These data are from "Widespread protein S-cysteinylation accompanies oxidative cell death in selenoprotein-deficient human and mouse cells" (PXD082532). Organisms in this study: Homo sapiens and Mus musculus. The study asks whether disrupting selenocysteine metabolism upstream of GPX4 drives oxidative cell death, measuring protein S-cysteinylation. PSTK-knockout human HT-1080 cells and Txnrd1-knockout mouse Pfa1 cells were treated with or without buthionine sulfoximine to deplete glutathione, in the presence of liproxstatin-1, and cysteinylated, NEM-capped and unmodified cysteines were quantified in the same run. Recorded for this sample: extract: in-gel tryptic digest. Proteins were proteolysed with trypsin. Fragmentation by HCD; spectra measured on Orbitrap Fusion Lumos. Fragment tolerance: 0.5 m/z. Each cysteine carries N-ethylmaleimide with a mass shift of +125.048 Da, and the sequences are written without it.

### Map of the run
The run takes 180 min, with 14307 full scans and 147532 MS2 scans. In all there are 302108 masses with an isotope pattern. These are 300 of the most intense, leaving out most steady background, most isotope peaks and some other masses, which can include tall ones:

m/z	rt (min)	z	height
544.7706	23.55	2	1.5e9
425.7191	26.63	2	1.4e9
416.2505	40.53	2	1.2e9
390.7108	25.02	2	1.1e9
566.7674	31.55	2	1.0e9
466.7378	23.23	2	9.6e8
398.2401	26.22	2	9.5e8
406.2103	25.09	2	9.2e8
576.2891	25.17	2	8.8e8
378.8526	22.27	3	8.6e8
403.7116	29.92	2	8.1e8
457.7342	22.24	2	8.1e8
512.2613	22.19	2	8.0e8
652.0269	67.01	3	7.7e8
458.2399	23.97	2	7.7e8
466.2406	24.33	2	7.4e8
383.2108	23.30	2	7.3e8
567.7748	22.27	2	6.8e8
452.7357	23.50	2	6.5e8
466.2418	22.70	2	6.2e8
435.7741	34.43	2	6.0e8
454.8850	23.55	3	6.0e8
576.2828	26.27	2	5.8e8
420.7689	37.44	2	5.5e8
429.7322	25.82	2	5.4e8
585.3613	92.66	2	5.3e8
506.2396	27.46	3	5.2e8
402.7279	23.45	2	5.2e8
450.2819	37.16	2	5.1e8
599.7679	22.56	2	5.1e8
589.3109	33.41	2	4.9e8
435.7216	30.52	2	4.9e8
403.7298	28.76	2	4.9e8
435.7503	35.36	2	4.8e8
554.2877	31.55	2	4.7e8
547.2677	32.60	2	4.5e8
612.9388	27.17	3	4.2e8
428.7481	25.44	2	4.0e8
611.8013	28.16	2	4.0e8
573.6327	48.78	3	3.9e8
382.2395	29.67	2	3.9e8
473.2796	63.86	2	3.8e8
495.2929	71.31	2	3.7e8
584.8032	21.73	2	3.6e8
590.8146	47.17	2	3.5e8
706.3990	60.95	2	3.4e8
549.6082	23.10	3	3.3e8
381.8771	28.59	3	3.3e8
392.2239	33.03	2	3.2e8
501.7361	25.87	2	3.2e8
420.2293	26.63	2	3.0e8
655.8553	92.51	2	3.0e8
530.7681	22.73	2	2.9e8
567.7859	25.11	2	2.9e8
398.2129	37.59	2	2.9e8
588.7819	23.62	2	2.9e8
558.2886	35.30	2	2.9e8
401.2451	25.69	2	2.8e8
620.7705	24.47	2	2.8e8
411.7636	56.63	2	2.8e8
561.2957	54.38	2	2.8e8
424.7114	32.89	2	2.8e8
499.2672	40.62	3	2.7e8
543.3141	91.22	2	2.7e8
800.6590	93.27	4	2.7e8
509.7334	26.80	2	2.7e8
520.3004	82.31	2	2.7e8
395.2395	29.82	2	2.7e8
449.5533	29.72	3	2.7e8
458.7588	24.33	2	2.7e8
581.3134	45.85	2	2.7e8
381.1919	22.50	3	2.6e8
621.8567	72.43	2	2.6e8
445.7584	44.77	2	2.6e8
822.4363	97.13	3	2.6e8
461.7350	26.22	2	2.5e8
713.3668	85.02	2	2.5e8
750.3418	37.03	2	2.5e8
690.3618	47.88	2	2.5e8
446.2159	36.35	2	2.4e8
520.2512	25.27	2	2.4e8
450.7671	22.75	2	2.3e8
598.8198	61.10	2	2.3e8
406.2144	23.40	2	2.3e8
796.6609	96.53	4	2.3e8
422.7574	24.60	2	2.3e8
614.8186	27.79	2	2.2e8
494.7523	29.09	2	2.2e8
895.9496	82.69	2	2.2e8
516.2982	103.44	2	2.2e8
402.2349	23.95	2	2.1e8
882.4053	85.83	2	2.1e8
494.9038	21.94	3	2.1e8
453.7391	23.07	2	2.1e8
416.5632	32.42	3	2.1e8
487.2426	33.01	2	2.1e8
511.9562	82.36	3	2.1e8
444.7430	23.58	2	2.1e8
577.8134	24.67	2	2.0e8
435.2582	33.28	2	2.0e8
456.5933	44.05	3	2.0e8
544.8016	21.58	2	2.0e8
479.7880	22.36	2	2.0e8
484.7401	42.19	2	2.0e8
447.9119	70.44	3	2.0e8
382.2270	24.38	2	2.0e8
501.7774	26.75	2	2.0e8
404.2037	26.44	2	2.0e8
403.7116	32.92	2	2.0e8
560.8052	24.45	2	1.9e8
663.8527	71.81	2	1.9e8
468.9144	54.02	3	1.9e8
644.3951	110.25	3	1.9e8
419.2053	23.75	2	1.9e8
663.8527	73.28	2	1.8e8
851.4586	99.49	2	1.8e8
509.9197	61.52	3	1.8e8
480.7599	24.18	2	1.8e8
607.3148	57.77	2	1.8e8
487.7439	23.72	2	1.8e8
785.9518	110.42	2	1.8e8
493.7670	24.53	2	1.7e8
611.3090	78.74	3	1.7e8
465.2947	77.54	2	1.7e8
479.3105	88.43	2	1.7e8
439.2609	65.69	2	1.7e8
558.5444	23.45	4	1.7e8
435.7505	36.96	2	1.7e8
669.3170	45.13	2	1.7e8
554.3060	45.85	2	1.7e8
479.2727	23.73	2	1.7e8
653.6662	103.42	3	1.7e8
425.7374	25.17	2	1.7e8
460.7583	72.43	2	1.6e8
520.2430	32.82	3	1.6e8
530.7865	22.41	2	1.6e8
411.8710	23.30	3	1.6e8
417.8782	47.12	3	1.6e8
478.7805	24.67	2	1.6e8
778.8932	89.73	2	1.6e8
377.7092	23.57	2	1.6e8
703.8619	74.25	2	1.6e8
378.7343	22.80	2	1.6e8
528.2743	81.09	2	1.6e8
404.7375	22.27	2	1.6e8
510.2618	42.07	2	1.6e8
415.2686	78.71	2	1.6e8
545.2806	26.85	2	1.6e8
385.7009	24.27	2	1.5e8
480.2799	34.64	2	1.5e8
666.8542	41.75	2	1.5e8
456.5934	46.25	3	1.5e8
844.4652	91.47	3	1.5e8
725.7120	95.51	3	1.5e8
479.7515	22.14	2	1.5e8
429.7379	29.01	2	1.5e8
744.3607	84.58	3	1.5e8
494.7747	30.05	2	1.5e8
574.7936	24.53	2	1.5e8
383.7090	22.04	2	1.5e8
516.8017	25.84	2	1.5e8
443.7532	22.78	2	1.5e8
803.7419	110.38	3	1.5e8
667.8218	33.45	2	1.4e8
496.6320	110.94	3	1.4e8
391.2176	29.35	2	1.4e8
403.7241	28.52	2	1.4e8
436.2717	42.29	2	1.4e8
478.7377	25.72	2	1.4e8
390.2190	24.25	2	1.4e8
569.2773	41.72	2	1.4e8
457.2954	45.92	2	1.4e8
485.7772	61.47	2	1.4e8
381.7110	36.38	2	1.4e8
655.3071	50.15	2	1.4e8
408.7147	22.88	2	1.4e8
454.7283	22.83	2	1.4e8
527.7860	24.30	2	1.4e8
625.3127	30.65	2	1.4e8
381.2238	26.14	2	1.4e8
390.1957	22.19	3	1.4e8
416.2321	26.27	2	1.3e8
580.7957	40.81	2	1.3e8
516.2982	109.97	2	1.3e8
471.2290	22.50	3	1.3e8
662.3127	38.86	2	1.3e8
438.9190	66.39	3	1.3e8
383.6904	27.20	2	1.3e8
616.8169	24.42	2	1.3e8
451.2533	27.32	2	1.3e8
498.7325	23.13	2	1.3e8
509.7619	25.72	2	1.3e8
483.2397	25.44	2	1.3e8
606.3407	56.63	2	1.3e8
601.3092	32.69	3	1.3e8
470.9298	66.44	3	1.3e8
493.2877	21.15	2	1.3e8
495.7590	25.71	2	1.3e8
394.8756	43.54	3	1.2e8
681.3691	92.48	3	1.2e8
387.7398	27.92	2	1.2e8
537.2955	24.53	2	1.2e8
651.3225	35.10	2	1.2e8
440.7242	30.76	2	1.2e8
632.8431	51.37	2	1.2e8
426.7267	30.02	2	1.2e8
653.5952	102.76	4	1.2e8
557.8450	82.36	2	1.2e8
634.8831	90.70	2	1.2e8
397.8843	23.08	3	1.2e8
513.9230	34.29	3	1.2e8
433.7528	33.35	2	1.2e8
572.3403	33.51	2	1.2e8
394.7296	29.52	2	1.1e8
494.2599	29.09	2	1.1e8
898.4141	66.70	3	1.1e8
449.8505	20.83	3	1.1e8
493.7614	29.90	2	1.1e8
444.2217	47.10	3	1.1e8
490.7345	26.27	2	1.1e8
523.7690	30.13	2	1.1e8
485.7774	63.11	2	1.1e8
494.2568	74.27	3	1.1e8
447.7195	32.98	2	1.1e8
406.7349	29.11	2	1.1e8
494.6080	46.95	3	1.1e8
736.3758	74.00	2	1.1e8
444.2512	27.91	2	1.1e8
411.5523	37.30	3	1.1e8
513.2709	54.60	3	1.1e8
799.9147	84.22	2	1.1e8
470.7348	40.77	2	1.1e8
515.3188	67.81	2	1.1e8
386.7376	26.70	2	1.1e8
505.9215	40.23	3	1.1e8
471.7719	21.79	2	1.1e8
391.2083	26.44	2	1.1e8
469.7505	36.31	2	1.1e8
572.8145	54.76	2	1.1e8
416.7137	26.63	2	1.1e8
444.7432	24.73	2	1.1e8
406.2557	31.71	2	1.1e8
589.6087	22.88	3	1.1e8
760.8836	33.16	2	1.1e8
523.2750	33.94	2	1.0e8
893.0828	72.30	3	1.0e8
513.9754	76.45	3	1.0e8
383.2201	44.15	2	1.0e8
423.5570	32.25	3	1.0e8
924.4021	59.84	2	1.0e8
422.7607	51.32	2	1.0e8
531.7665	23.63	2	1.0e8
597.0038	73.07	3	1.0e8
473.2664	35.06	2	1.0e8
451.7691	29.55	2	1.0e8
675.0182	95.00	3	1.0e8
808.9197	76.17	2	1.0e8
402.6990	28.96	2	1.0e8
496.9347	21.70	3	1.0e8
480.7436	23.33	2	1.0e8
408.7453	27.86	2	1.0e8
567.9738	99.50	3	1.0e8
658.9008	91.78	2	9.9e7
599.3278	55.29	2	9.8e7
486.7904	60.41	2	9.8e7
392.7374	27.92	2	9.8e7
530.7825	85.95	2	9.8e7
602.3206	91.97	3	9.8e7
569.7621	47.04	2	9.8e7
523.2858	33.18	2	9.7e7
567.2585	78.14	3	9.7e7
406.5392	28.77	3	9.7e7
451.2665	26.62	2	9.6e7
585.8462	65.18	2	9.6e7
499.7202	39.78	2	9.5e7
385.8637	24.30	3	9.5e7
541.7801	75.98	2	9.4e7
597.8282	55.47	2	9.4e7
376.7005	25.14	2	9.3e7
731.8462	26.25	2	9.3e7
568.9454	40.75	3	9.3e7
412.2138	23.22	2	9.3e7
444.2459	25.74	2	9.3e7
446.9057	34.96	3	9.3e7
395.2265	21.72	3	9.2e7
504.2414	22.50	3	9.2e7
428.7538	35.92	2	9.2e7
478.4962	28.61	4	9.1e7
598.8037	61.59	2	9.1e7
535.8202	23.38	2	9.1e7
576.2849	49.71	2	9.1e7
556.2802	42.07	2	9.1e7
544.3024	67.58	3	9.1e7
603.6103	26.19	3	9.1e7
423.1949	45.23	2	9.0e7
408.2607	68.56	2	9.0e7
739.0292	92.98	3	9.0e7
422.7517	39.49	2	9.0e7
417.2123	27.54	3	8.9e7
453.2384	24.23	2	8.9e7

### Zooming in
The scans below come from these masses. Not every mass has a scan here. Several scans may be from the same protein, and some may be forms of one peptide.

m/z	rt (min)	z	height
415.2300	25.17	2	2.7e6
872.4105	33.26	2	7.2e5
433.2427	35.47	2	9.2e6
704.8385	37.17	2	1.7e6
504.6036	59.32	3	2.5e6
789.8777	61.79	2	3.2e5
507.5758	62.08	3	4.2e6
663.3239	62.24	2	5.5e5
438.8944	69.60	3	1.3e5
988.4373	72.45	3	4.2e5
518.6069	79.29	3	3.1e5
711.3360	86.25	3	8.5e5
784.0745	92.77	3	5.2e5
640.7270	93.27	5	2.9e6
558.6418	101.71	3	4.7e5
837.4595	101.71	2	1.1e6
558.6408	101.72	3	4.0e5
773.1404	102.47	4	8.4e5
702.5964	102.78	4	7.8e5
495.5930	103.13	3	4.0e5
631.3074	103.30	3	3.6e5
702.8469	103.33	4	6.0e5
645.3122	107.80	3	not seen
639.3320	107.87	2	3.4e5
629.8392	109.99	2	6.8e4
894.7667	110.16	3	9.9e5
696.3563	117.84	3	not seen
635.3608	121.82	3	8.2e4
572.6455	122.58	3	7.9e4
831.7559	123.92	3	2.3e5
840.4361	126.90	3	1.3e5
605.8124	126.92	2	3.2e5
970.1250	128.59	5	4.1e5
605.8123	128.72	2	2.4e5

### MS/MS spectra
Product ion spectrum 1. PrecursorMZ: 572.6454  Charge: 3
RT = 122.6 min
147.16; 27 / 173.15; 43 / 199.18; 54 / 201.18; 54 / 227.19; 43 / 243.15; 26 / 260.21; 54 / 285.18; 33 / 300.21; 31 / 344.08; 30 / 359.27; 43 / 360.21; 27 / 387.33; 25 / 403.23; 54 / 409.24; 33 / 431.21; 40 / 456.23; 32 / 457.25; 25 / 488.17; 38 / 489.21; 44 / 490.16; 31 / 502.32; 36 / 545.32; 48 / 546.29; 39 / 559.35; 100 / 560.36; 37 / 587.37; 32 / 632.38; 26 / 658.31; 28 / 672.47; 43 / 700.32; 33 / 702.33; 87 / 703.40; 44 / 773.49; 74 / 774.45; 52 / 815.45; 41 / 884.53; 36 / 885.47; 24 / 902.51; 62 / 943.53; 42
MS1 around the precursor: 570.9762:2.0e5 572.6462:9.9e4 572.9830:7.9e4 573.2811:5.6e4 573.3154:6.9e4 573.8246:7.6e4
Best candidate: (ac)-IFQNLDGALDEVVLK (85%)
Source protein: Procollagen-lysine,2-oxoglutarate 5-dioxygenase 1 (PLOD1, Q02809, Homo sapiens)
Fragment ions: 147.16 [y1 +K] | 260.21 [y2 +L] | 359.27 [y3 +V] | 587.37 [y5 +EV] | 702.33 [y6 +D] | 815.45 [y7 +L] | 943.53 [y9 +GA] | 431.21 [b3 +(ac)-IFQ] | 545.32 [b4 +N] | 658.31 [b5 +L] | 773.49 [b6 +D] | 387.33 [b6^2] | 243.15 [y2-17] | 285.18 [b2-18] | 403.23 [a3] | 703.40 [y6 isotope]

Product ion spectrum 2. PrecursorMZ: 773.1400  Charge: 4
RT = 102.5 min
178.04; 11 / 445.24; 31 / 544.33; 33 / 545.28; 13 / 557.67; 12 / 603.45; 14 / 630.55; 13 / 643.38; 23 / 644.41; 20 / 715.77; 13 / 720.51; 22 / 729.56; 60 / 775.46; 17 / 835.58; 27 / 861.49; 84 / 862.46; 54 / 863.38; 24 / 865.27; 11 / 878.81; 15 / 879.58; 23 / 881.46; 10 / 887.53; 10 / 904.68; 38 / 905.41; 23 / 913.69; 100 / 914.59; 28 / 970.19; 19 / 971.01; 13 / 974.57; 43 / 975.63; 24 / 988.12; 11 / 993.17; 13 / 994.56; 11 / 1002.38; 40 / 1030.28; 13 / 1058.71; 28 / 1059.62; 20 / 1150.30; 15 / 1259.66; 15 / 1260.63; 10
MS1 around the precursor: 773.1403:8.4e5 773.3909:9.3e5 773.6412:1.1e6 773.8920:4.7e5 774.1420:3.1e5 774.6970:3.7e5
Best candidate: IQHSITAQDHQPTPDSCIISM(ox)VVGQLK with an M+2 precursor (90%)
Source protein: Nuclear transport factor 2 (NUTF2, P61970, Homo sapiens)
Fragment ions: 445.24 [y4] | 544.33 [y5 +V] | 643.38 [y6 +V] | 994.56 [b9] | 1259.66 [b11 +HQ] | 630.55 [b11^2] | 729.56 [b13^2 +PT] | 835.58 [b15^2 +PD] | 878.81 [b16^2 +S] | 993.17 [b17^2 +C] | 970.19 [y17-18^2] | 861.49 [b8-18] | 720.51 [b13-18^2] | 545.28 [y5 isotope] | 862.46 [b8-18 isotope] | 1260.63 [b11 isotope]

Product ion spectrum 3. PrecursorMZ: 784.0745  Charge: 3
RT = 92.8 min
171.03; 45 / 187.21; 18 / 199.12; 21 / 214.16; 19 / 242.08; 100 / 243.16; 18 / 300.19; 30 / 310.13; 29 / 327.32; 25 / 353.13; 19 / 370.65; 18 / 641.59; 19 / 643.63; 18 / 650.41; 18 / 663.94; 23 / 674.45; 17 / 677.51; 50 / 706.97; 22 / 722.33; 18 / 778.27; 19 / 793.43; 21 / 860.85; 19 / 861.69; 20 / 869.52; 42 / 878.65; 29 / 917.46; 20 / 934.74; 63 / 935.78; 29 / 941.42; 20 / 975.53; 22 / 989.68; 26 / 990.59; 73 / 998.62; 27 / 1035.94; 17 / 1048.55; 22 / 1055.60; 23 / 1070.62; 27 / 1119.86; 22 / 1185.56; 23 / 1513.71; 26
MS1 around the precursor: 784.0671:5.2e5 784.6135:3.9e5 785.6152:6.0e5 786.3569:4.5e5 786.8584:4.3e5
Best candidate: IGALQLQLSQLHEQCSSLEK (90%)
Source protein: RUN and FYVE domain-containing protein 1 (RUFY1, Q96T51, Homo sapiens)
Fragment ions: 1048.55 [y8] | 1185.56 [y9 +H] | 1513.71 [y12 +SQL] | 934.74 [y15^2 +LQL] | 998.62 [y16^2 +Q] | 171.03 [b2 +IG] | 242.08 [b3 +A] | 989.68 [y16-18^2] | 214.16 [a3] | 327.32 [a4] | 778.27 [parent-18^3]

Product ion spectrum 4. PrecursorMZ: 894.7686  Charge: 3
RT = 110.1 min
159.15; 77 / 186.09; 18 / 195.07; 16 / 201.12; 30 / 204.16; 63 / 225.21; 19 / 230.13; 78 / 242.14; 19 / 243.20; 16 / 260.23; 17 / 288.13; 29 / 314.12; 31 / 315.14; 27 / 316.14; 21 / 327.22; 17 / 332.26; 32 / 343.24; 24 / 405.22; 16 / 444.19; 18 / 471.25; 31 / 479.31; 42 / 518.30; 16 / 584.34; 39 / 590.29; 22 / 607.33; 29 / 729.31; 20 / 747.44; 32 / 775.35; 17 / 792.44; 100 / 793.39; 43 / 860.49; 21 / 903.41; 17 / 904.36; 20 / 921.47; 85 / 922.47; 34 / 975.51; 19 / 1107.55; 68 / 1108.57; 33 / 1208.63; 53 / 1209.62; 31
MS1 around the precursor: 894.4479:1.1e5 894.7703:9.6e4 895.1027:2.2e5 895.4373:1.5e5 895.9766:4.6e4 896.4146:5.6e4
Best candidate: TQLGAIYIDASCLTWEGQQFQGK (99%)
Source protein: Nuclear transport factor 2 (NUTF2, P61970, Homo sapiens)
Fragment ions: 204.16 [y2 +GK] | 332.26 [y3 +Q] | 479.31 [y4 +F] | 607.33 [y5 +Q] | 792.44 [y7 +GQ] | 921.47 [y8 +E] | 1107.55 [y9 +W] | 1208.63 [y10 +T] | 775.35 [y12^2 +CL] | 230.13 [b2 +TQ] | 343.24 [b3 +L] | 471.25 [b5 +GA] | 584.34 [b6 +I] | 747.44 [b7 +Y] | 860.49 [b8 +I] | 975.51 [b9 +D] | 186.09 [y2-18] | 314.12 [y3-18] | 590.29 [y5-17] | 904.36 [y8-17] | 159.15 [W immonium] | 793.39 [y7 isotope] | 922.47 [y8 isotope] | 1108.57 [y9 isotope] | 1209.62 [y10 isotope]

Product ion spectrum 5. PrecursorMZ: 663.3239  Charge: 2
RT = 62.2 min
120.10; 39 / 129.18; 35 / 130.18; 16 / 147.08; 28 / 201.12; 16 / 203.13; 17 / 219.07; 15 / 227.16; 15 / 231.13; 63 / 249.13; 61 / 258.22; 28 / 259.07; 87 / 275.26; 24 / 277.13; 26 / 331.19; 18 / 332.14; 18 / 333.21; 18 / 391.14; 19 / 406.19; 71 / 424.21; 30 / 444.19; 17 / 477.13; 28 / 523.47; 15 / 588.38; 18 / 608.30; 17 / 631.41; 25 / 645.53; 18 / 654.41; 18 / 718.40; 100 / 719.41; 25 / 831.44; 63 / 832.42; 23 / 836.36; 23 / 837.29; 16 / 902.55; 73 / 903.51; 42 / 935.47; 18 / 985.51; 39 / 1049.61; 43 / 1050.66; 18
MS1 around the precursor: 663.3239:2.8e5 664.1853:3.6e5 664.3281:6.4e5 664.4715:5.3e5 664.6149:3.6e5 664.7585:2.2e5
Best candidate: no peptide assigned

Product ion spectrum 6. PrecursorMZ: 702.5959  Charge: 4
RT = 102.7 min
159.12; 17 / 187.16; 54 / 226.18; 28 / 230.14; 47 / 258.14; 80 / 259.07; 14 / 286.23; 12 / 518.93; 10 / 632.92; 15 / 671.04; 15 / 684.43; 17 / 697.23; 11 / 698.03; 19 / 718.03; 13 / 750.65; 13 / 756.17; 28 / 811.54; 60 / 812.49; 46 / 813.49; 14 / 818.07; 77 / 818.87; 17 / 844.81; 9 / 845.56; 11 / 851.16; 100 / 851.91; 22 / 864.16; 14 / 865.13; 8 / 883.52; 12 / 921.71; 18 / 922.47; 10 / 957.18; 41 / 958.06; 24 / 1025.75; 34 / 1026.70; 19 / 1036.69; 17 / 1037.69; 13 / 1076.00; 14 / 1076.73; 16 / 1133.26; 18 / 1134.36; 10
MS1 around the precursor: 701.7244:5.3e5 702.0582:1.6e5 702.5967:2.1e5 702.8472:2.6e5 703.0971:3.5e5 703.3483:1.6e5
Best candidate: AWVWNTHADFADECPKPELLAIR (99%)
Source protein: Ran-specific GTPase-activating protein (RANBP1, P43487, Homo sapiens)
Fragment ions: 811.54 [y7] | 1036.69 [y9 +PK] | 518.93 [y9^2] | 864.16 [y14^2] | 921.71 [y15^2 +D] | 957.18 [y16^2 +A] | 1025.75 [y17^2 +H] | 684.43 [y17^3] | 1076.00 [y18^2 +T] | 718.03 [y18^3] | 1133.26 [y19^2 +N] | 818.07 [y20^3 +W] | 851.16 [y21^3 +V] | 258.14 [b2 +AW] | 230.14 [a2] | 159.12 [W immonium] | 1037.69 [y9 isotope]

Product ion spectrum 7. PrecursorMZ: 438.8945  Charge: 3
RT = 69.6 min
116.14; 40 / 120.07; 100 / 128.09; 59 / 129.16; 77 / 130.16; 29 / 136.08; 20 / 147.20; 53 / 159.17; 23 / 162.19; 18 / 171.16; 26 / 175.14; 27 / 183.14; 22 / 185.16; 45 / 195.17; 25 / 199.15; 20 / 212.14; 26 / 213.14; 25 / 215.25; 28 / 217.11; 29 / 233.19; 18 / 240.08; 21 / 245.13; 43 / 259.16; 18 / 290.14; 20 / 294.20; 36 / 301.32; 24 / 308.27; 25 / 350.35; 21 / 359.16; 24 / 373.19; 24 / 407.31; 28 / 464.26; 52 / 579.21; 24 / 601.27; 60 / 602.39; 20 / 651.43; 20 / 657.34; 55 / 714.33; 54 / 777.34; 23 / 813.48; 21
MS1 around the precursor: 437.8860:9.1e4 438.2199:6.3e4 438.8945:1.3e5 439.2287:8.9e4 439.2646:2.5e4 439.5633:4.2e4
Best candidate: (ac)-TNDEVIHGIFK (75%)
Source protein: Transportin-3 (TNPO3, Q9Y5L0, Homo sapiens), if the peptide is right
Fragment ions: 147.20 [y1 +K] | 294.20 [y2 +F] | 407.31 [y3 +I] | 464.26 [y4 +G] | 813.48 [y7 +VIH] | 373.19 [b3 +(ac)-TND] | 714.33 [b6 +EVI] | 129.16 [y1-18] | 240.08 [b2-18] | 116.14 [a1] | 301.32 [y5^2 or b5^2] | 601.27 [b5 or y5] | 120.07 [F immonium]

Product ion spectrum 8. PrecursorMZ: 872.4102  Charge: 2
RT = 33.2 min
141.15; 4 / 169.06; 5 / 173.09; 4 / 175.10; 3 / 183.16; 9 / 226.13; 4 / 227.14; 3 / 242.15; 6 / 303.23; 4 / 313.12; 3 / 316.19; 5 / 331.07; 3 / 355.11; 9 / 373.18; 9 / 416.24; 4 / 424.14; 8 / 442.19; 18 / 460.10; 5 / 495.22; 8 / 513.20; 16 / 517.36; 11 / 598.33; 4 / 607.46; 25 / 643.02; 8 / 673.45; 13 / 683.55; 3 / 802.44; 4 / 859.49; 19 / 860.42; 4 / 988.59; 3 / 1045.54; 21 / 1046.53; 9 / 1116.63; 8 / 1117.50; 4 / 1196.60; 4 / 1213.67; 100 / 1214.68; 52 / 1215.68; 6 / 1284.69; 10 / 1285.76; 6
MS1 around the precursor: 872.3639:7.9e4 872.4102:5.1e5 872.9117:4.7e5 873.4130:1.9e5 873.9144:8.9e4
Best candidate: (ac)-SADGSAPAGEGEGVTLQR (85%)
Source protein: Large neutral amino acids transporter small subunit 1 (SLC7A5, Q01650, Homo sapiens)
Fragment ions: 175.10 [y1 +R] | 303.23 [y2 +Q] | 416.24 [y3 +L] | 517.36 [y4 +T] | 673.45 [y6 +GV] | 802.44 [y7 +E] | 859.49 [y8 +G] | 988.59 [y9 +E] | 1045.54 [y10 +G] | 1116.63 [y11 +A] | 1213.67 [y12 +P] | 607.46 [y12^2] | 1284.69 [y13 +A] | 643.02 [y13^2] | 316.19 [b3 +(ac)-SAD] | 373.18 [b4 +G] | 460.10 [b5 +S] | 1196.60 [y12-17] | 183.16 [b2-18] | 355.11 [b4-18] | 442.19 [b5-18] | 513.20 [b6-18] | 173.09 [a2] | 860.42 [y8 isotope] | 1046.53 [y10 isotope] | 1117.50 [y11 isotope] | 1214.68 [y12 isotope] | 1285.76 [y13 isotope]

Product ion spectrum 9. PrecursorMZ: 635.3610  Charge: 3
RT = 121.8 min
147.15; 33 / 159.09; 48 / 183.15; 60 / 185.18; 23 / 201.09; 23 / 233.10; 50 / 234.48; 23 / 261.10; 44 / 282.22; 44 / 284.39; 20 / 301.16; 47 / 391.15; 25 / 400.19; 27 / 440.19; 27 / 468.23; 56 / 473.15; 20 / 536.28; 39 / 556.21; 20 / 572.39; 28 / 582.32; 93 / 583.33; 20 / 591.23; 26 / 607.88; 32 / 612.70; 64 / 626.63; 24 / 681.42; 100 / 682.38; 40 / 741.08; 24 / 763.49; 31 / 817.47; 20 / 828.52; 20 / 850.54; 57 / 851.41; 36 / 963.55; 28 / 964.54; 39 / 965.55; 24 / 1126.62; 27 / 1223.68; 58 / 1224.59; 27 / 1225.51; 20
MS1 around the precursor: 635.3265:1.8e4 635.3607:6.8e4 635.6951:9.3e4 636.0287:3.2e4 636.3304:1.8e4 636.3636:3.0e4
Best candidate: (+26)-VGVWNVPYISNIYLIK (90%)
Source protein: Procollagen-lysine,2-oxoglutarate 5-dioxygenase 1 (PLOD1, Q02809, Homo sapiens)
Fragment ions: 147.15 [y1 +K] | 536.28 [y4 +YLI] | 763.49 [y6 +NI] | 850.54 [y7 +S] | 963.55 [y8 +I] | 1126.62 [y9 +Y] | 1223.68 [y10 +P] | 612.70 [y10^2] | 183.15 [b2 +(+26)-VG] | 282.22 [b3 +V] | 468.23 [b4 +W] | 582.32 [b5 +N] | 681.42 [b6 +V] | 440.19 [a4] | 159.09 [W immonium] | 583.33 [b5 isotope] | 682.38 [b6 isotope] | 851.41 [y7 isotope] | 1224.59 [y10 isotope]

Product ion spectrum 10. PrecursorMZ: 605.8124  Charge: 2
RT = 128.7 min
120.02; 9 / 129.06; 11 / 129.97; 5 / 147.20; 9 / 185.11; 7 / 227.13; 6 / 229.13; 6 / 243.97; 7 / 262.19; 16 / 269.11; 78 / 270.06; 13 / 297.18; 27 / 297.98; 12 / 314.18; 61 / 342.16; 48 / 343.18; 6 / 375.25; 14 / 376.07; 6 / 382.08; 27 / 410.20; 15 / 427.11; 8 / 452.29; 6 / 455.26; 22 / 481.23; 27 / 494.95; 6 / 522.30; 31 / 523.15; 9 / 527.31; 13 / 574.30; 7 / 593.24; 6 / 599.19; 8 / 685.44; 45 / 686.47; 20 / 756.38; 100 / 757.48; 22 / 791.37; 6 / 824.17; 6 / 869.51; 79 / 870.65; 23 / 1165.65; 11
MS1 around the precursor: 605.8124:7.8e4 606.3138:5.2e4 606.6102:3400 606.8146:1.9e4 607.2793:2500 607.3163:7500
Best candidate: CLLAYFLDK (99%)
Source protein: 6-phosphofructo-2-kinase/fructose-2,6-bisphosphatase 1 (PFKFB1, P16118, Homo sapiens) (or a close relative)
Fragment ions: 147.20 [y1 +K] | 262.19 [y2 +D] | 375.25 [y3 +L] | 522.30 [y4 +F] | 685.44 [y5 +Y] | 756.38 [y6 +A] | 869.51 [y7 +L] | 342.16 [b2 +CL] | 455.26 [b3 +L] | 129.06 [y1-18] | 314.18 [a2] | 427.11 [a3] | 120.02 [F immonium] | 523.15 [y4 isotope] | 686.47 [y5 isotope] | 757.48 [y6 isotope] | 870.65 [y7 isotope]

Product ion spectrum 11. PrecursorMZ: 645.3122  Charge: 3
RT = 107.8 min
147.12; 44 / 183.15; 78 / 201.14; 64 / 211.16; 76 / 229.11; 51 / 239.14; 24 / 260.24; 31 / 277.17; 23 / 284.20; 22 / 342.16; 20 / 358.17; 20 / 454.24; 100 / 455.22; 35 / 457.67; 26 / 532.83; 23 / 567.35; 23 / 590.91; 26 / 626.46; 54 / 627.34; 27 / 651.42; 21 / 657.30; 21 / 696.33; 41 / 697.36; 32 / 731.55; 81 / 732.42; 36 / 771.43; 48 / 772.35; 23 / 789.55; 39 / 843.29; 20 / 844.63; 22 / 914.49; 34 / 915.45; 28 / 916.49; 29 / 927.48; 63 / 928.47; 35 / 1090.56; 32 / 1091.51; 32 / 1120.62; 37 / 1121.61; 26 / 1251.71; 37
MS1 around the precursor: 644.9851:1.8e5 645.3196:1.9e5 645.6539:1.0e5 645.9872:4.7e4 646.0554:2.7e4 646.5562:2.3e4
Best candidate: (ac)-ADEDPIMGFHQMFLLK (85%)
Source protein: Nuclear transport factor 2 (NUTF2, P61970, Homo sapiens)
Fragment ions: 147.12 [y1 +K] | 260.24 [y2 +L] | 651.42 [y5 +MFL] | 916.49 [y7 +HQ] | 1120.62 [y9 +GF] | 1251.71 [y10 +M] | 626.46 [y10^2] | 731.55 [y12^2 +PI] | 229.11 [b2 +(ac)-AD] | 358.17 [b3 +E] | 342.16 [b6^2 +DPI] | 844.63 [y14-18^2] | 201.14 [a2] | 1121.61 [y9 isotope]

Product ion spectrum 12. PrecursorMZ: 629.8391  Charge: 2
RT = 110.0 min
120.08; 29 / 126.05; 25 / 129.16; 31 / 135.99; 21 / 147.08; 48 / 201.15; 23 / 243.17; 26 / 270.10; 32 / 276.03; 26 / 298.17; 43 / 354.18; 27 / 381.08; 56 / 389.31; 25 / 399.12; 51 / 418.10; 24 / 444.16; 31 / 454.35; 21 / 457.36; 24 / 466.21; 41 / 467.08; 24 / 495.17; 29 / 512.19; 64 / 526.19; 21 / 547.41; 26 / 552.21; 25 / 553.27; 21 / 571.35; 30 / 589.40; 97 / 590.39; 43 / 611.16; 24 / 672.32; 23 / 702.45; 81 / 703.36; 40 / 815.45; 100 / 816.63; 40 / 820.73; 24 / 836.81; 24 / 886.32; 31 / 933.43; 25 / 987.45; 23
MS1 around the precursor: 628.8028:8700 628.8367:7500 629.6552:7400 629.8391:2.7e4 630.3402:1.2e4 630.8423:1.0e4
Best candidate: CNTLISLIEK (99%)
Source protein: SWI/SNF-related matrix-associated actin-dependent regulator of chromatin subfamily A member 1 (SMARCA1, P28370, Homo sapiens)
Fragment ions: 147.08 [y1 +K] | 276.03 [y2 +E] | 389.31 [y3 +I] | 589.40 [y5 +SL] | 702.45 [y6 +I] | 815.45 [y7 +L] | 444.16 [b3 +CNT] | 129.16 [y1-18] | 571.35 [y5-18] | 201.15 [a1] | 590.39 [y5 isotope] | 703.36 [y6 isotope] | 816.63 [y7 isotope]

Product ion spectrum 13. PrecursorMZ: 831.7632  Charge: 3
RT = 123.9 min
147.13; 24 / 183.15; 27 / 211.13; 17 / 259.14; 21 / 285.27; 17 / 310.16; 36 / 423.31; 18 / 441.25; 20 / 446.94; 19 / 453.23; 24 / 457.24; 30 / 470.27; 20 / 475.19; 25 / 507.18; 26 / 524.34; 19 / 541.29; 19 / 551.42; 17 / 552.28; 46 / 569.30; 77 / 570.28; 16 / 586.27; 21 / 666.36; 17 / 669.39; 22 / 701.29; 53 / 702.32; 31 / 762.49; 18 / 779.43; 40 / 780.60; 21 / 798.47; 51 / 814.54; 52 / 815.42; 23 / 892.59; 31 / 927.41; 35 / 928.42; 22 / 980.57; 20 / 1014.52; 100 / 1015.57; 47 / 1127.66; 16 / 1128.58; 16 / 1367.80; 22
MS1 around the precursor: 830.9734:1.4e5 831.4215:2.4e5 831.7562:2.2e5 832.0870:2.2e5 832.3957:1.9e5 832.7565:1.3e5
Best candidate: QGLNGVPILSEEELSLLDEFYK (99%)
Source protein: Caprin-1 (CAPRIN1, Q14444, Homo sapiens)
Fragment ions: 147.13 [y1 +K] | 310.16 [y2 +Y] | 457.24 [y3 +F] | 586.27 [y4 +E] | 701.29 [y5 +D] | 814.54 [y6 +L] | 927.41 [y7 +L] | 1014.52 [y8 +S] | 1127.66 [y9 +L] | 470.27 [b5] | 569.30 [b6 +V] | 285.27 [b6^2] | 666.36 [b7 +P] | 779.43 [b8 +I] | 892.59 [b9 +L] | 446.94 [b9^2] | 453.23 [b5-17] | 552.28 [b6-17] | 762.49 [b8-17] | 541.29 [a6] | 570.28 [b6 isotope] | 702.32 [y5 isotope] | 780.60 [b8 isotope] | 815.42 [y6 isotope] | 928.42 [y7 isotope] | 1015.57 [y8 isotope]

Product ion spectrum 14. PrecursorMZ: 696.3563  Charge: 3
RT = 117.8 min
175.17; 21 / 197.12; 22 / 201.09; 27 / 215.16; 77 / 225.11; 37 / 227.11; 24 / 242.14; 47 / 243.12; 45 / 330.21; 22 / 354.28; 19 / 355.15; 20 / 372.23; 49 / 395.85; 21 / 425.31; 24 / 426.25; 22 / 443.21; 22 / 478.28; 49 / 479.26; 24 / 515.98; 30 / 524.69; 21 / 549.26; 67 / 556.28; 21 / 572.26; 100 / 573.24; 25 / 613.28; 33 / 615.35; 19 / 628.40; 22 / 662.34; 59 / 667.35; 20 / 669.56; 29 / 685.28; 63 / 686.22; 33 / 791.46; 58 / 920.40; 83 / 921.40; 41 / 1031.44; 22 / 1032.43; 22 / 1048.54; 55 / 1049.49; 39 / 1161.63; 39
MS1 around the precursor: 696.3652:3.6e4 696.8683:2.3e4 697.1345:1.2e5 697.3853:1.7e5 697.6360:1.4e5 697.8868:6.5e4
Best candidate: (ac)-SLEAEILQLQEELASSER (80%)
Source protein: Myosin-10 (MYH10, P35580, Homo sapiens), if the peptide is right
Fragment ions: 175.17 [y1 +R] | 478.28 [y4 +SSE] | 549.26 [y5 +A] | 662.34 [y6 +L] | 791.46 [y7 +E] | 920.40 [y8 +E] | 1048.54 [y9 +Q] | 524.69 [y9^2] | 1161.63 [y10 +L] | 372.23 [b3 +(ac)-SLE] | 443.21 [b4 +A] | 572.26 [b5 +E] | 685.28 [b6 +I] | 1031.44 [y9-17] | 515.98 [y9-18^2] | 225.11 [b2-18] | 354.28 [b3-18] | 425.31 [b4-18] | 667.35 [b6-18] | 215.16 [a2] | 573.24 [b5 isotope] | 686.22 [b6 isotope] | 921.40 [y8 isotope] | 1049.49 [y9 isotope]

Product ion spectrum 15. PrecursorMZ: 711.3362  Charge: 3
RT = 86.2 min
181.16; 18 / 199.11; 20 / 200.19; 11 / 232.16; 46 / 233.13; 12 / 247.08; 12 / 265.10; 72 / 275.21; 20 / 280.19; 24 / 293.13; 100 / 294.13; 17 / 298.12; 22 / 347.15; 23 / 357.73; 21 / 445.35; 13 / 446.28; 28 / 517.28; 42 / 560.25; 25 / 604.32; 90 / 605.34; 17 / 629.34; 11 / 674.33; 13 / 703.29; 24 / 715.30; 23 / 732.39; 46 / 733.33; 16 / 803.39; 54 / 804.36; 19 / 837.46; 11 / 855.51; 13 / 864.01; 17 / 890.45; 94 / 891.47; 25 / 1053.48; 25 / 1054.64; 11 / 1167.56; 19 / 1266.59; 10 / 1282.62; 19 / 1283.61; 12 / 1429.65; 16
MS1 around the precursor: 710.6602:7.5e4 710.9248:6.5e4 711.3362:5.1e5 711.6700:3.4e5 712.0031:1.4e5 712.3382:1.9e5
Best candidate: EYIPTVFDNYSAQSAVDGR (99%)
Source protein: Rho-related GTP-binding protein RhoG (RHOG, P84095, Homo sapiens)
Fragment ions: 232.16 [y2 +GR] | 347.15 [y3 +D] | 446.28 [y4 +V] | 517.28 [y5 +A] | 732.39 [y7 +QS] | 803.39 [y8 +A] | 890.45 [y9 +S] | 1053.48 [y10 +Y] | 1167.56 [y11 +N] | 1282.62 [y12 +D] | 1429.65 [y13 +F] | 864.01 [y16^2 +PTV] | 293.13 [b2 +EY] | 703.29 [b6] | 275.21 [b2-18] | 265.10 [a2] | 604.32 [y6 or b5] | 715.30 [y13^2 or y7-17] | 733.33 [y7 isotope] | 804.36 [y8 isotope] | 891.47 [y9 isotope] | 1054.64 [y10 isotope] | 1283.61 [y12 isotope]

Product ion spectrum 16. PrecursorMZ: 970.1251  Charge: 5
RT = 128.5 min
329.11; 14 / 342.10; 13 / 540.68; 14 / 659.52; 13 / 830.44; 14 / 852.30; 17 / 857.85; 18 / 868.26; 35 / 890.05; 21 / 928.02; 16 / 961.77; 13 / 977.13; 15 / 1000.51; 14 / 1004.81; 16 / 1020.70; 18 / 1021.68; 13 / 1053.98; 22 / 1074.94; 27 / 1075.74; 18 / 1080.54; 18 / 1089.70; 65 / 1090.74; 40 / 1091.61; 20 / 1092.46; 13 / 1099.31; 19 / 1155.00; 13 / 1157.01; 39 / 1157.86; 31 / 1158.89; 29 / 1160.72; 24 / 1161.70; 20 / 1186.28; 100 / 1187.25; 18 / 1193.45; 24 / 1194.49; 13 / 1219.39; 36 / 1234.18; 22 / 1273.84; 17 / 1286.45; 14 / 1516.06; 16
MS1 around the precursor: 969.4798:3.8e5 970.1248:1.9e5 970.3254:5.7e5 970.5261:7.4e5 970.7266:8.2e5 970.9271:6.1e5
Best candidate: DIFSVINFFSFFN(deam)WLCVALAIIGMIWLRHRKPELERPIK with an M+1 precursor (20%) or DIFSVIN(deam)FFSFFNWLCVALAIIGMIWLRHRKPELERPIK with an M+1 precursor (15%)
Source protein: Large neutral amino acids transporter small subunit 1 (SLC7A5, Q01650, Homo sapiens), if the peptide is right
Fragment ions for the leading candidate: 1193.45 [y19^2] | 1089.70 [y26^3] | 659.52 [b11^2] | 1053.98 [b16^2]

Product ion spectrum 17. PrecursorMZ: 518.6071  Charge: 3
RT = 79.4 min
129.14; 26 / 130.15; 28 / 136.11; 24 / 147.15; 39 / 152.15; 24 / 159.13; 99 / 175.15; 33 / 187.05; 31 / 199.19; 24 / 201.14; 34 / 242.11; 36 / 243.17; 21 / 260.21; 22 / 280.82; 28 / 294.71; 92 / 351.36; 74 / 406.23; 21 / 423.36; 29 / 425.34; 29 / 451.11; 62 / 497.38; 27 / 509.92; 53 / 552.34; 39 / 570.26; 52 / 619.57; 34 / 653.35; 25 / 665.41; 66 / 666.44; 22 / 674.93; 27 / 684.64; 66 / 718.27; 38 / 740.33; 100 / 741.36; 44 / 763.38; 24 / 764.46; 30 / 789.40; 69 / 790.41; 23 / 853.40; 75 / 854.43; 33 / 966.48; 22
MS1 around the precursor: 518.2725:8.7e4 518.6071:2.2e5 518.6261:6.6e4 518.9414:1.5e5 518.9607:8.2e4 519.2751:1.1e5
Best candidate: (ac)-HTLGHLLSLDSYR (65%) or GM(ox)LREDAVLEYLK with an M+1 precursor (5%)
Another sequence also explains some of the peaks.
Source protein: Procollagen-lysine,2-oxoglutarate 5-dioxygenase 1 (PLOD1, Q02809, Homo sapiens), if the peptide is right
Fragment ions for the leading candidate: 175.15 [y1 +R] | 653.35 [y5] | 740.33 [y6 +S] | 853.40 [y7 +L] | 966.48 [y8 +L] | 552.34 [y9^2 +H] | 294.71 [b5^2] | 351.36 [b6^2 +L] | 406.23 [b11^3] | 570.26 [b5-18] | 152.15 [a1] | 425.34 [y3 or y11^3] | 451.11 [b4 or b8^2] | 136.11 [Y immonium] | 741.36 [y6 isotope] | 854.43 [y7 isotope]

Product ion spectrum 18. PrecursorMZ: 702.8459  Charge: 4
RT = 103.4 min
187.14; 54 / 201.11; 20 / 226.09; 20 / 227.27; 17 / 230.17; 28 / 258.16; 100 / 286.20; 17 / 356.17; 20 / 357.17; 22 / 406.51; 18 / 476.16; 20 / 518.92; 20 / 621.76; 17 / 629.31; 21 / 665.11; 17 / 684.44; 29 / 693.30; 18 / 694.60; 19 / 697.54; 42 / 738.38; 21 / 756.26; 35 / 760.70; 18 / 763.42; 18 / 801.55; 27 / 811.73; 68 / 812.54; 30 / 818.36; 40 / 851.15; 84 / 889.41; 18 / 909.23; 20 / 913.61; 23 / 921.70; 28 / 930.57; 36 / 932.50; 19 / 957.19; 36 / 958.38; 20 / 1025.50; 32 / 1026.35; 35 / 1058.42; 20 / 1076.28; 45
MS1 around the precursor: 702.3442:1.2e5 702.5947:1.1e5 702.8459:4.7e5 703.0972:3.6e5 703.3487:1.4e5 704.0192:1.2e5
Best candidate: AWVWNTHADFADECPKPELLAIR with an M+1 precursor (90%)
Source protein: Ran-specific GTPase-activating protein (RANBP1, P43487, Homo sapiens)
Fragment ions: 811.73 [y7] | 406.51 [y7^2] | 518.92 [y9^2 +PK] | 697.54 [y11^2 +EC] | 957.19 [y16^2] | 1025.50 [y17^2 +H] | 1076.28 [y18^2 +T] | 851.15 [y21^3 +VWN] | 258.16 [b2 +AW] | 357.17 [b3 +V] | 763.42 [b13-18^2] | 230.17 [a2] | 629.31 [a5] | 921.70 [y15^2 or y8-18] | 812.54 [y7 isotope]

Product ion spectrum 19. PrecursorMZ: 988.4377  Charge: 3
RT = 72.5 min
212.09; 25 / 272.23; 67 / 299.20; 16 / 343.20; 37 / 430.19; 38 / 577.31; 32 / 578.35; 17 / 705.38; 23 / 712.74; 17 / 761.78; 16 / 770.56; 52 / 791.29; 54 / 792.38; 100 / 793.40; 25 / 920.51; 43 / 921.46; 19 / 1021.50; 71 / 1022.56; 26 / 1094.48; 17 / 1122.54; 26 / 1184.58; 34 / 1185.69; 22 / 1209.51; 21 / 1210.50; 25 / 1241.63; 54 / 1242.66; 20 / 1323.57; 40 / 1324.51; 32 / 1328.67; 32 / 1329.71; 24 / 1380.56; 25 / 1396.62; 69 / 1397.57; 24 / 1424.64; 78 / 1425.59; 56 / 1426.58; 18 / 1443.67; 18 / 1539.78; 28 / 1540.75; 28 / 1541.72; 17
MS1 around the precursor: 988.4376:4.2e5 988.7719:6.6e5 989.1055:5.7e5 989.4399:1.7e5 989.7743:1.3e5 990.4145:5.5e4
Best candidate: GGYDGYRPSFSNTPNSGYTQSQFSAPR + a sodium ion in place of a proton (+21.982 Da) (site open) (90%)
Source protein: Caprin-1 (CAPRIN1, Q14444, Homo sapiens)
Fragment ions: 272.23 [y2 +PR] | 343.20 [y3 +A] | 430.19 [y4 +S] | 577.31 [y5 +F] | 705.38 [y6 +Q] | 792.38 [y7 +S] | 920.51 [y8 +Q] | 1021.50 [y9 +T] | 1184.58 [y10 +Y] | 1241.63 [y11 +G] | 1328.67 [y12 +S] | 1539.78 [y14 +PN] | 770.56 [y14^2] | 791.29 [b7] | 1122.54 [b10 +PSF] | 1209.51 [b11 +S] | 1323.57 [b12 +N] | 1424.64 [b13 +T] | 712.74 [b13^2] | 1094.48 [a10] | 793.40 [y7 isotope] | 1185.69 [y10 isotope] | 1242.66 [y11 isotope] | 1324.51 [b12 isotope] | 1329.71 [y12 isotope] | 1425.59 [b13 isotope] | 1540.75 [y14 isotope]

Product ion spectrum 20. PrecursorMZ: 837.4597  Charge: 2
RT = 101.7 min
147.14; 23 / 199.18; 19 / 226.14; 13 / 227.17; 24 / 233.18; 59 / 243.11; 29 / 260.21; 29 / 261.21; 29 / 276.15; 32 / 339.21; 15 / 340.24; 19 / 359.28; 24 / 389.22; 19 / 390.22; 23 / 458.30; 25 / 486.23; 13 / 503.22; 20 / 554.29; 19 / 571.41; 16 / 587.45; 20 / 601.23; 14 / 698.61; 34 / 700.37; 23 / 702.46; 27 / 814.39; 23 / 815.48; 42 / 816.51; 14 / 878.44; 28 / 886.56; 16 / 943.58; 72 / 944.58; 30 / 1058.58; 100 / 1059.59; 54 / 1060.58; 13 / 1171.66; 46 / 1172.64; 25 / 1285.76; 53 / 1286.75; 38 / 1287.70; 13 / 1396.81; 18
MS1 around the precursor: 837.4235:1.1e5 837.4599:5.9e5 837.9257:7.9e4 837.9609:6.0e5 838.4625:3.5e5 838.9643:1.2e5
Relative to scan 1, the neutral mass is about 42.01 Da lighter. Recurring here: that scan's y1, y2, y3, y5, y6, y7 and y9. Shifted by that mass: scan 1's b3 to 389.22, b4 to 503.22.
Best candidate: IFQNLDGALDEVVLK (99%)
Source protein: Procollagen-lysine,2-oxoglutarate 5-dioxygenase 1 (PLOD1, Q02809, Homo sapiens)
Fragment ions: 147.14 [y1 +K] | 260.21 [y2 +L] | 359.28 [y3 +V] | 458.30 [y4 +V] | 587.45 [y5 +E] | 702.46 [y6 +D] | 815.48 [y7 +L] | 886.56 [y8 +A] | 943.58 [y9 +G] | 1058.58 [y10 +D] | 1171.66 [y11 +L] | 1285.76 [y12 +N] | 261.21 [b2 +IF] | 389.22 [b3 +Q] | 503.22 [b4 +N] | 698.61 [y13-18^2] | 486.23 [b4-17] | 233.18 [a2] | 243.11 [b2-18 or y2-17] | 1396.81 [b13-18 or y13-17] | 816.51 [y7 isotope] | 944.58 [y9 isotope] | 1059.59 [y10 isotope] | 1172.64 [y11 isotope] | 1286.75 [y12 isotope]

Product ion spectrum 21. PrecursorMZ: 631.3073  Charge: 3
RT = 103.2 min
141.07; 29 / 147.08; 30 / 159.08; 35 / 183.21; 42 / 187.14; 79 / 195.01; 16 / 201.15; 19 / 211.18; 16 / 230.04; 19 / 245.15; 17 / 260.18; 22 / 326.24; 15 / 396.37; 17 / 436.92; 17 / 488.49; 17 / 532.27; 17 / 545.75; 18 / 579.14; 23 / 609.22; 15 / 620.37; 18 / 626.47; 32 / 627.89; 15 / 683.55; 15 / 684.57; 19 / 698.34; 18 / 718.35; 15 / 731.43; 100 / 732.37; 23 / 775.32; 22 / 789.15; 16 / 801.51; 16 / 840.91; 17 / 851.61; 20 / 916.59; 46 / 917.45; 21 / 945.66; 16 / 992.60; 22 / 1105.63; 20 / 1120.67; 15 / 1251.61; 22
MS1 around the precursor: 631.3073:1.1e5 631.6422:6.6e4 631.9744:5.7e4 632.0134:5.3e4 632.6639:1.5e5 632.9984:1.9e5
Against scan 11, this peptide measures about 42.01 Da lighter. Shared peaks include that scan's y1, y2, y7, y9, y10, y10^2 and y12^2.
Best candidate: ADEDPIMGFHQMFLLK (99%)
Source protein: Nuclear transport factor 2 (NUTF2, P61970, Homo sapiens)
Fragment ions: 147.08 [y1 +K] | 260.18 [y2 +L] | 326.24 [y5^2 +MFL] | 916.59 [y7 +HQ] | 532.27 [y8^2 +F] | 1120.67 [y9 +G] | 1251.61 [y10 +M] | 626.47 [y10^2] | 731.43 [y12^2 +PI] | 789.15 [y13^2 +D] | 159.08 [a2] | 187.14 [b2 or y3^2] | 917.45 [y7 isotope]

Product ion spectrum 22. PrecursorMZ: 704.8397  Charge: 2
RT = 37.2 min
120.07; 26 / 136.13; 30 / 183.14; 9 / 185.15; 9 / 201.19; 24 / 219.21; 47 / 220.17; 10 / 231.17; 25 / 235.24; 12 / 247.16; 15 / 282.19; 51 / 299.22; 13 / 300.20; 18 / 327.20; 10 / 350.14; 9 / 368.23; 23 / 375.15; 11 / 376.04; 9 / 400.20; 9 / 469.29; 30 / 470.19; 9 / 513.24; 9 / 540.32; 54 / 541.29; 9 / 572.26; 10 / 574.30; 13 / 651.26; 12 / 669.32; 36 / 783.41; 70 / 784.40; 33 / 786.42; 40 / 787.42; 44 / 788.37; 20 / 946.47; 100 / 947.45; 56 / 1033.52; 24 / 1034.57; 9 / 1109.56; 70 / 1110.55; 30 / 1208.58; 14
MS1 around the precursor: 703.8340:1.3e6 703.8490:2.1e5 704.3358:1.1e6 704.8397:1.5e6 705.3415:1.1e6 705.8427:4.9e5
Best candidate: unknown

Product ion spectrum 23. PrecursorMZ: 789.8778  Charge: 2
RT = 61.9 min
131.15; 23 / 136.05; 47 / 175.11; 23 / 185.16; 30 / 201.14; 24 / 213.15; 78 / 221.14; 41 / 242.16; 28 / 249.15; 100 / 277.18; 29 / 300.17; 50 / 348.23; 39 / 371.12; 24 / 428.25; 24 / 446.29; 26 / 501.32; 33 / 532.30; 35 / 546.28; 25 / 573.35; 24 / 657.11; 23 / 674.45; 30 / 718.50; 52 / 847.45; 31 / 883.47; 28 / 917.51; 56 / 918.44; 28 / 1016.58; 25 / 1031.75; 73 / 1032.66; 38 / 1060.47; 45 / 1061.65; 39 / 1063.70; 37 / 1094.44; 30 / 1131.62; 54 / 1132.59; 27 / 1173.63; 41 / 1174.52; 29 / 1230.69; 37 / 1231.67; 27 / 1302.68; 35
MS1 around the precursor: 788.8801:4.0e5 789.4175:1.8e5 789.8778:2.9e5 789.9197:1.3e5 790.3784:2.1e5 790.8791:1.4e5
Best candidate: YLECSALQQDGVK (90%)
Source protein: Rho-related GTP-binding protein RhoG (RHOG, P84095, Homo sapiens)
Fragment ions: 546.28 [y5] | 674.45 [y6 +Q] | 1173.63 [y10] | 1302.68 [y11 +E] | 277.18 [b2 +YL] | 1016.58 [b8-17] | 249.15 [a2] | 1174.52 [y10 isotope]

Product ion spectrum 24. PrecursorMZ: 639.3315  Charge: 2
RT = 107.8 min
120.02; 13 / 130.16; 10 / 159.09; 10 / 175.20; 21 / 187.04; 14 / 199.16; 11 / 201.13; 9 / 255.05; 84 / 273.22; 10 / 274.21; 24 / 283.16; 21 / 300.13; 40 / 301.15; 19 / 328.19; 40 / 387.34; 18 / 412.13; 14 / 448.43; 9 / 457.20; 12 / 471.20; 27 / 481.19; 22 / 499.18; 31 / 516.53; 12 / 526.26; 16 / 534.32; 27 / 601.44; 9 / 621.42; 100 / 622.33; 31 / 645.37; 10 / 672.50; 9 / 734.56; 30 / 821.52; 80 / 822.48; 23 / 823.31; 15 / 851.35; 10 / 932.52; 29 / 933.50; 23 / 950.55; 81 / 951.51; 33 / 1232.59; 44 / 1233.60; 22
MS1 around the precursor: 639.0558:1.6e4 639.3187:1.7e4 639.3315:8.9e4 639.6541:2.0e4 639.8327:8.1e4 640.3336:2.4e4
Best candidate: CVESLSFIVR (99%)
Source protein: Golgi-specific brefeldin A-resistance guanine nucleotide exchange factor 1 (GBF1, Q92538, Homo sapiens)
Fragment ions: 175.20 [y1 +R] | 274.21 [y2 +V] | 387.34 [y3 +I] | 534.32 [y4 +F] | 621.42 [y5 +S] | 734.56 [y6 +L] | 821.52 [y7 +S] | 950.55 [y8 +E] | 328.19 [b2 +CV] | 457.20 [b3 +E] | 932.52 [y8-18] | 526.26 [b4-18] | 201.13 [a1] | 300.13 [a2] | 120.02 [F immonium] | 622.33 [y5 isotope] | 822.48 [y7 isotope] | 951.51 [y8 isotope]

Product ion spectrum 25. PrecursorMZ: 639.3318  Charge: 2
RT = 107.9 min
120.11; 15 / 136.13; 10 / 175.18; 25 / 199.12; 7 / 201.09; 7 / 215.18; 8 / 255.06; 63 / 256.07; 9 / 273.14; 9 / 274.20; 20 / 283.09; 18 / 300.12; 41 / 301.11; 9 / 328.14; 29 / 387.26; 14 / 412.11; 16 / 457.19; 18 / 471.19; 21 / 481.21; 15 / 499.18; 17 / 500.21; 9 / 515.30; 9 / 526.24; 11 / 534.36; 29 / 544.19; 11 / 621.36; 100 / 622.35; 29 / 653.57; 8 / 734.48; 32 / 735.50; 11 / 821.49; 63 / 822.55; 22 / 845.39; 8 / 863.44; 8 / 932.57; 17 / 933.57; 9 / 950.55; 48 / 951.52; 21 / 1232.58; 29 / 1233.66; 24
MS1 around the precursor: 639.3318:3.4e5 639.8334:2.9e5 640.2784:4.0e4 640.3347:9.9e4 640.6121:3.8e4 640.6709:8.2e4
The same precursor as scan 24 and at about the same time. Shared peaks include scan 24's y1, y2, y3, y4, y5, y6, y7 and y8.
Best candidate: CVESLSFIVR (99%)
Source protein: Golgi-specific brefeldin A-resistance guanine nucleotide exchange factor 1 (GBF1, Q92538, Homo sapiens)
Fragment ions: 175.18 [y1 +R] | 274.20 [y2 +V] | 387.26 [y3 +I] | 534.36 [y4 +F] | 621.36 [y5 +S] | 734.48 [y6 +L] | 821.49 [y7 +S] | 950.55 [y8 +E] | 328.14 [b2 +CV] | 457.19 [b3 +E] | 544.19 [b4 +S] | 932.57 [y8-18] | 526.24 [b4-18] | 201.09 [a1] | 300.12 [a2] | 863.44 [a7] | 120.11 [F immonium] | 622.35 [y5 isotope] | 735.50 [y6 isotope] | 822.55 [y7 isotope] | 933.57 [y8-18 isotope] | 951.52 [y8 isotope]

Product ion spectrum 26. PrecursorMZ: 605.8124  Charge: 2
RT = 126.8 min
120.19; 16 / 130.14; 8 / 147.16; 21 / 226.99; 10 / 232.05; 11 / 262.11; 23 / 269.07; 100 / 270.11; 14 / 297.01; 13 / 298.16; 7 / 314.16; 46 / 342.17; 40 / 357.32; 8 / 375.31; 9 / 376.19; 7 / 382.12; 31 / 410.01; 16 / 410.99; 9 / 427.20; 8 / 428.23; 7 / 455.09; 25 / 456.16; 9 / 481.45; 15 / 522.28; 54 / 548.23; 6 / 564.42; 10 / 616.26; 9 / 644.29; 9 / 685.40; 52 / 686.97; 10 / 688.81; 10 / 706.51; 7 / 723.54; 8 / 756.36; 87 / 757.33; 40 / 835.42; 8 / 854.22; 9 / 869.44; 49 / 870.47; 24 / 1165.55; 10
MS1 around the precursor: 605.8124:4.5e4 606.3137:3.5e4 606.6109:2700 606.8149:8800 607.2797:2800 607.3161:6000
The same precursor as scan 10, but 2 min earlier. Recurring here: that scan's b3, y1, y2, y3, y4, y5, y6 and y7.
Best candidate: CLLAYFLDK (99%)
Source protein: 6-phosphofructo-2-kinase/fructose-2,6-bisphosphatase 1 (PFKFB1, P16118, Homo sapiens) (or a close relative)
Fragment ions: 147.16 [y1 +K] | 262.11 [y2 +D] | 375.31 [y3 +L] | 522.28 [y4 +F] | 685.40 [y5 +Y] | 756.36 [y6 +A] | 869.44 [y7 +L] | 342.17 [b2 +CL] | 455.09 [b3 +L] | 130.14 [y1-17] | 357.32 [y3-18] | 314.16 [a2] | 427.20 [a3] | 120.19 [F immonium] | 456.16 [b3 isotope] | 757.33 [y6 isotope] | 870.47 [y7 isotope]

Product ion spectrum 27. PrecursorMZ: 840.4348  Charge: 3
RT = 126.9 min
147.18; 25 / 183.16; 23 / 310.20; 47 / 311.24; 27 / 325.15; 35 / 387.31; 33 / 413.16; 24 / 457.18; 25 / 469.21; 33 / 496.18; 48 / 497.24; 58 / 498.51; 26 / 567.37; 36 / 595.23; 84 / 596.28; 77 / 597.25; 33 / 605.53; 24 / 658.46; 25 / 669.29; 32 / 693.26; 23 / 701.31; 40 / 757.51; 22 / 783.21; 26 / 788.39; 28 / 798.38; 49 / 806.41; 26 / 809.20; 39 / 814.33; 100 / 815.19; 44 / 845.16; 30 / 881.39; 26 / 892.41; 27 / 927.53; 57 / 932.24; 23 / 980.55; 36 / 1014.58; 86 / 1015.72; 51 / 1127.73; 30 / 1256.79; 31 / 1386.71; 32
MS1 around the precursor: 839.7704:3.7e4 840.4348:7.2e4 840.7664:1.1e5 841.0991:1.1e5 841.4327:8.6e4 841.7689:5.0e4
Relative to scan 13, the neutral mass is about 26.01 Da heavier. The peaks in common include that scan's y1, y2, y3, y5, y6, y7, y8 and y9. Moved by the same mass: scan 13's b5 to 496.18, b6 to 595.23.
Best candidate: (+26)-QGLNGVPILSEEELSLLDEFYK (85%)
Source protein: Caprin-1 (CAPRIN1, Q14444, Homo sapiens)
Fragment ions: 147.18 [y1 +K] | 310.20 [y2 +Y] | 457.18 [y3 +F] | 701.31 [y5 +DE] | 814.33 [y6 +L] | 927.53 [y7 +L] | 1014.58 [y8 +S] | 1127.73 [y9 +L] | 1256.79 [y10 +E] | 693.26 [y11^2 +E] | 325.15 [b3 +(+26)-QGL] | 496.18 [b5 +NG] | 595.23 [b6 +V] | 788.39 [b8-17 or b15-18^2] | 815.19 [y6 isotope] | 1015.72 [y8 isotope]

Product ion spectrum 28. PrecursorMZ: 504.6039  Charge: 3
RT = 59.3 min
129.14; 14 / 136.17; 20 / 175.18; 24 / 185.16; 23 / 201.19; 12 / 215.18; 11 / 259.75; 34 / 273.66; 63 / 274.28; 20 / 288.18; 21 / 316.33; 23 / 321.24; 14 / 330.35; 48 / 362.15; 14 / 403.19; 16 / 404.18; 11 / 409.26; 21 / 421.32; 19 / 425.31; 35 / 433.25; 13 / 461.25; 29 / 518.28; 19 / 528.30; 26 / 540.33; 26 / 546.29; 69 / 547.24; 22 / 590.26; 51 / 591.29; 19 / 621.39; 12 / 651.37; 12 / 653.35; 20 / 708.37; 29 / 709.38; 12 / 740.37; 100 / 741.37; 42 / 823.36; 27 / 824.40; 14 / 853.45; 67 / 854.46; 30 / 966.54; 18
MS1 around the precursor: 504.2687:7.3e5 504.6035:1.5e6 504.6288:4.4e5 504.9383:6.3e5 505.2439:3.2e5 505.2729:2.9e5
Best candidate: HTLGHLLSLDSYR (99%)
Source protein: Procollagen-lysine,2-oxoglutarate 5-dioxygenase 1 (PLOD1, Q02809, Homo sapiens)
Fragment ions: 175.18 [y1 +R] | 425.31 [y3 +SY] | 540.33 [y4 +D] | 653.35 [y5 +L] | 740.37 [y6 +S] | 853.45 [y7 +L] | 966.54 [y8 +L] | 409.26 [b4] | 546.29 [b5 +H] | 273.66 [b5^2] | 330.35 [b6^2 +L] | 528.30 [b5-18] | 421.32 [b8-18^2] | 518.28 [a5] | 321.24 [b6-18^2 or y2-17] | 136.17 [Y immonium] | 547.24 [b5 isotope] | 741.37 [y6 isotope] | 854.46 [y7 isotope]

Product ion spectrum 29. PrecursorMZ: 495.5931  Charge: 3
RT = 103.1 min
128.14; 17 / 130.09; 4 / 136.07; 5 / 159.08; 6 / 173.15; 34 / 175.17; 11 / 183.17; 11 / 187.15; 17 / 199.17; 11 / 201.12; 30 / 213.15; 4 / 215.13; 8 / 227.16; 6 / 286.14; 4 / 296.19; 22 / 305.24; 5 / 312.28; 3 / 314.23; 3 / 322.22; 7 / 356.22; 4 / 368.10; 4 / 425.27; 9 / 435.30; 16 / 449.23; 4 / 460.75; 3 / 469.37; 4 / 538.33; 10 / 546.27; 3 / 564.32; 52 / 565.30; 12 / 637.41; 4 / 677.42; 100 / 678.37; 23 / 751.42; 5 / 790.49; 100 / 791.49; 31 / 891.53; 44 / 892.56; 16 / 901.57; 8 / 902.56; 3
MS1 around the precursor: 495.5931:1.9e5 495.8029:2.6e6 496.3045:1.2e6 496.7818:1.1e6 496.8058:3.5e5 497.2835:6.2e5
Best candidate: unknown

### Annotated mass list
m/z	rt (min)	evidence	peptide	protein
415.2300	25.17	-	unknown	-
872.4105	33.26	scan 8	(ac)-SADGSAPAGEGEGVTLQR	SLC7A5
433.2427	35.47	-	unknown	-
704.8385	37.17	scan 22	unknown	-
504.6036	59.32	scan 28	HTLGHLLSLDSYR	PLOD1
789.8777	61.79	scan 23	YLECSALQQDGVK	RHOG
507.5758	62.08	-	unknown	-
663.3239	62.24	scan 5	unknown	-
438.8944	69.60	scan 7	(ac)-TNDEVIHGIFK (uncertain)	TNPO3, if the peptide is right
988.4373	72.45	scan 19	GGYDGYRPSFSNTPNSGYTQSQFSAPR and a sodium ion in place of a proton (+21.982 Da), position not fixed by the fragments	CAPRIN1
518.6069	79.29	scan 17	(ac)-HTLGHLLSLDSYR (uncertain)	PLOD1, if the peptide is right
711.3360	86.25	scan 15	EYIPTVFDNYSAQSAVDGR	RHOG
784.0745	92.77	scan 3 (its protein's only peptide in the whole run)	IGALQLQLSQLHEQCSSLEK	RUFY1 (rests on one peptide)
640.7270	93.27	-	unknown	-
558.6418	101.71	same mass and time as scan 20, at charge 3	IFQNLDGALDEVVLK	PLOD1
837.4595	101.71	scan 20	IFQNLDGALDEVVLK	PLOD1
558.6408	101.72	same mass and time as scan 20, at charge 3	IFQNLDGALDEVVLK	PLOD1
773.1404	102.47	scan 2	IQHSITAQDHQPTPDSCIISM(ox)VVGQLK with an M+2 precursor	NUTF2
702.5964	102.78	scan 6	AWVWNTHADFADECPKPELLAIR	RANBP1
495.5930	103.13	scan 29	unknown	-
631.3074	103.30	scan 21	ADEDPIMGFHQMFLLK	NUTF2
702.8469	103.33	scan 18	AWVWNTHADFADECPKPELLAIR with an M+1 precursor	RANBP1
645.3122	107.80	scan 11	(ac)-ADEDPIMGFHQMFLLK	NUTF2
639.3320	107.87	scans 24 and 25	CVESLSFIVR	GBF1
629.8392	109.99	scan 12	CNTLISLIEK	SMARCA1
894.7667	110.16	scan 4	TQLGAIYIDASCLTWEGQQFQGK	NUTF2
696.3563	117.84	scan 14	(ac)-SLEAEILQLQEELASSER (uncertain)	MYH10, if the peptide is right
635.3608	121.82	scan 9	(+26)-VGVWNVPYISNIYLIK	PLOD1
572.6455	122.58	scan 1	(ac)-IFQNLDGALDEVVLK	PLOD1
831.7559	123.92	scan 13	QGLNGVPILSEEELSLLDEFYK	CAPRIN1
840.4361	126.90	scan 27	(+26)-QGLNGVPILSEEELSLLDEFYK	CAPRIN1
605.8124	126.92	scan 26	CLLAYFLDK	PFKFB1 (or a close relative)
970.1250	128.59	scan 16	DIFSVINFFSFFN(deam)WLCVALAIIGMIWLRHRKPELERPIK with an M+1 precursor (only a guess)	SLC7A5, if the peptide is right
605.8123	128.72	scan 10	CLLAYFLDK	PFKFB1 (or a close relative)

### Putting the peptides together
- Scans 1, 9, 20 and 28: 3 peptides of Procollagen-lysine,2-oxoglutarate 5-dioxygenase 1 (PLOD1, Q02809, Homo sapiens). These scans cover residues 206-220, 443-458 and 500-512 of its 727 residues. Scan 17 may belong here too.
- Scans 2, 4, 11 and 21: 3 peptides of Nuclear transport factor 2 (NUTF2, P61970, Homo sapiens). These scans cover residues 27-49 and 64-106 of its 127 residues.
- Scans 13, 19 and 27: 2 peptides of Caprin-1 (CAPRIN1, Q14444, Homo sapiens). These scans cover residues 170-191 and 634-660 of its 709 residues.
- Scans 15 and 23: 2 peptides of Rho-related GTP-binding protein RhoG (RHOG, P84095, Homo sapiens). These scans cover residues 31-49 and 154-166 of its 191 residues.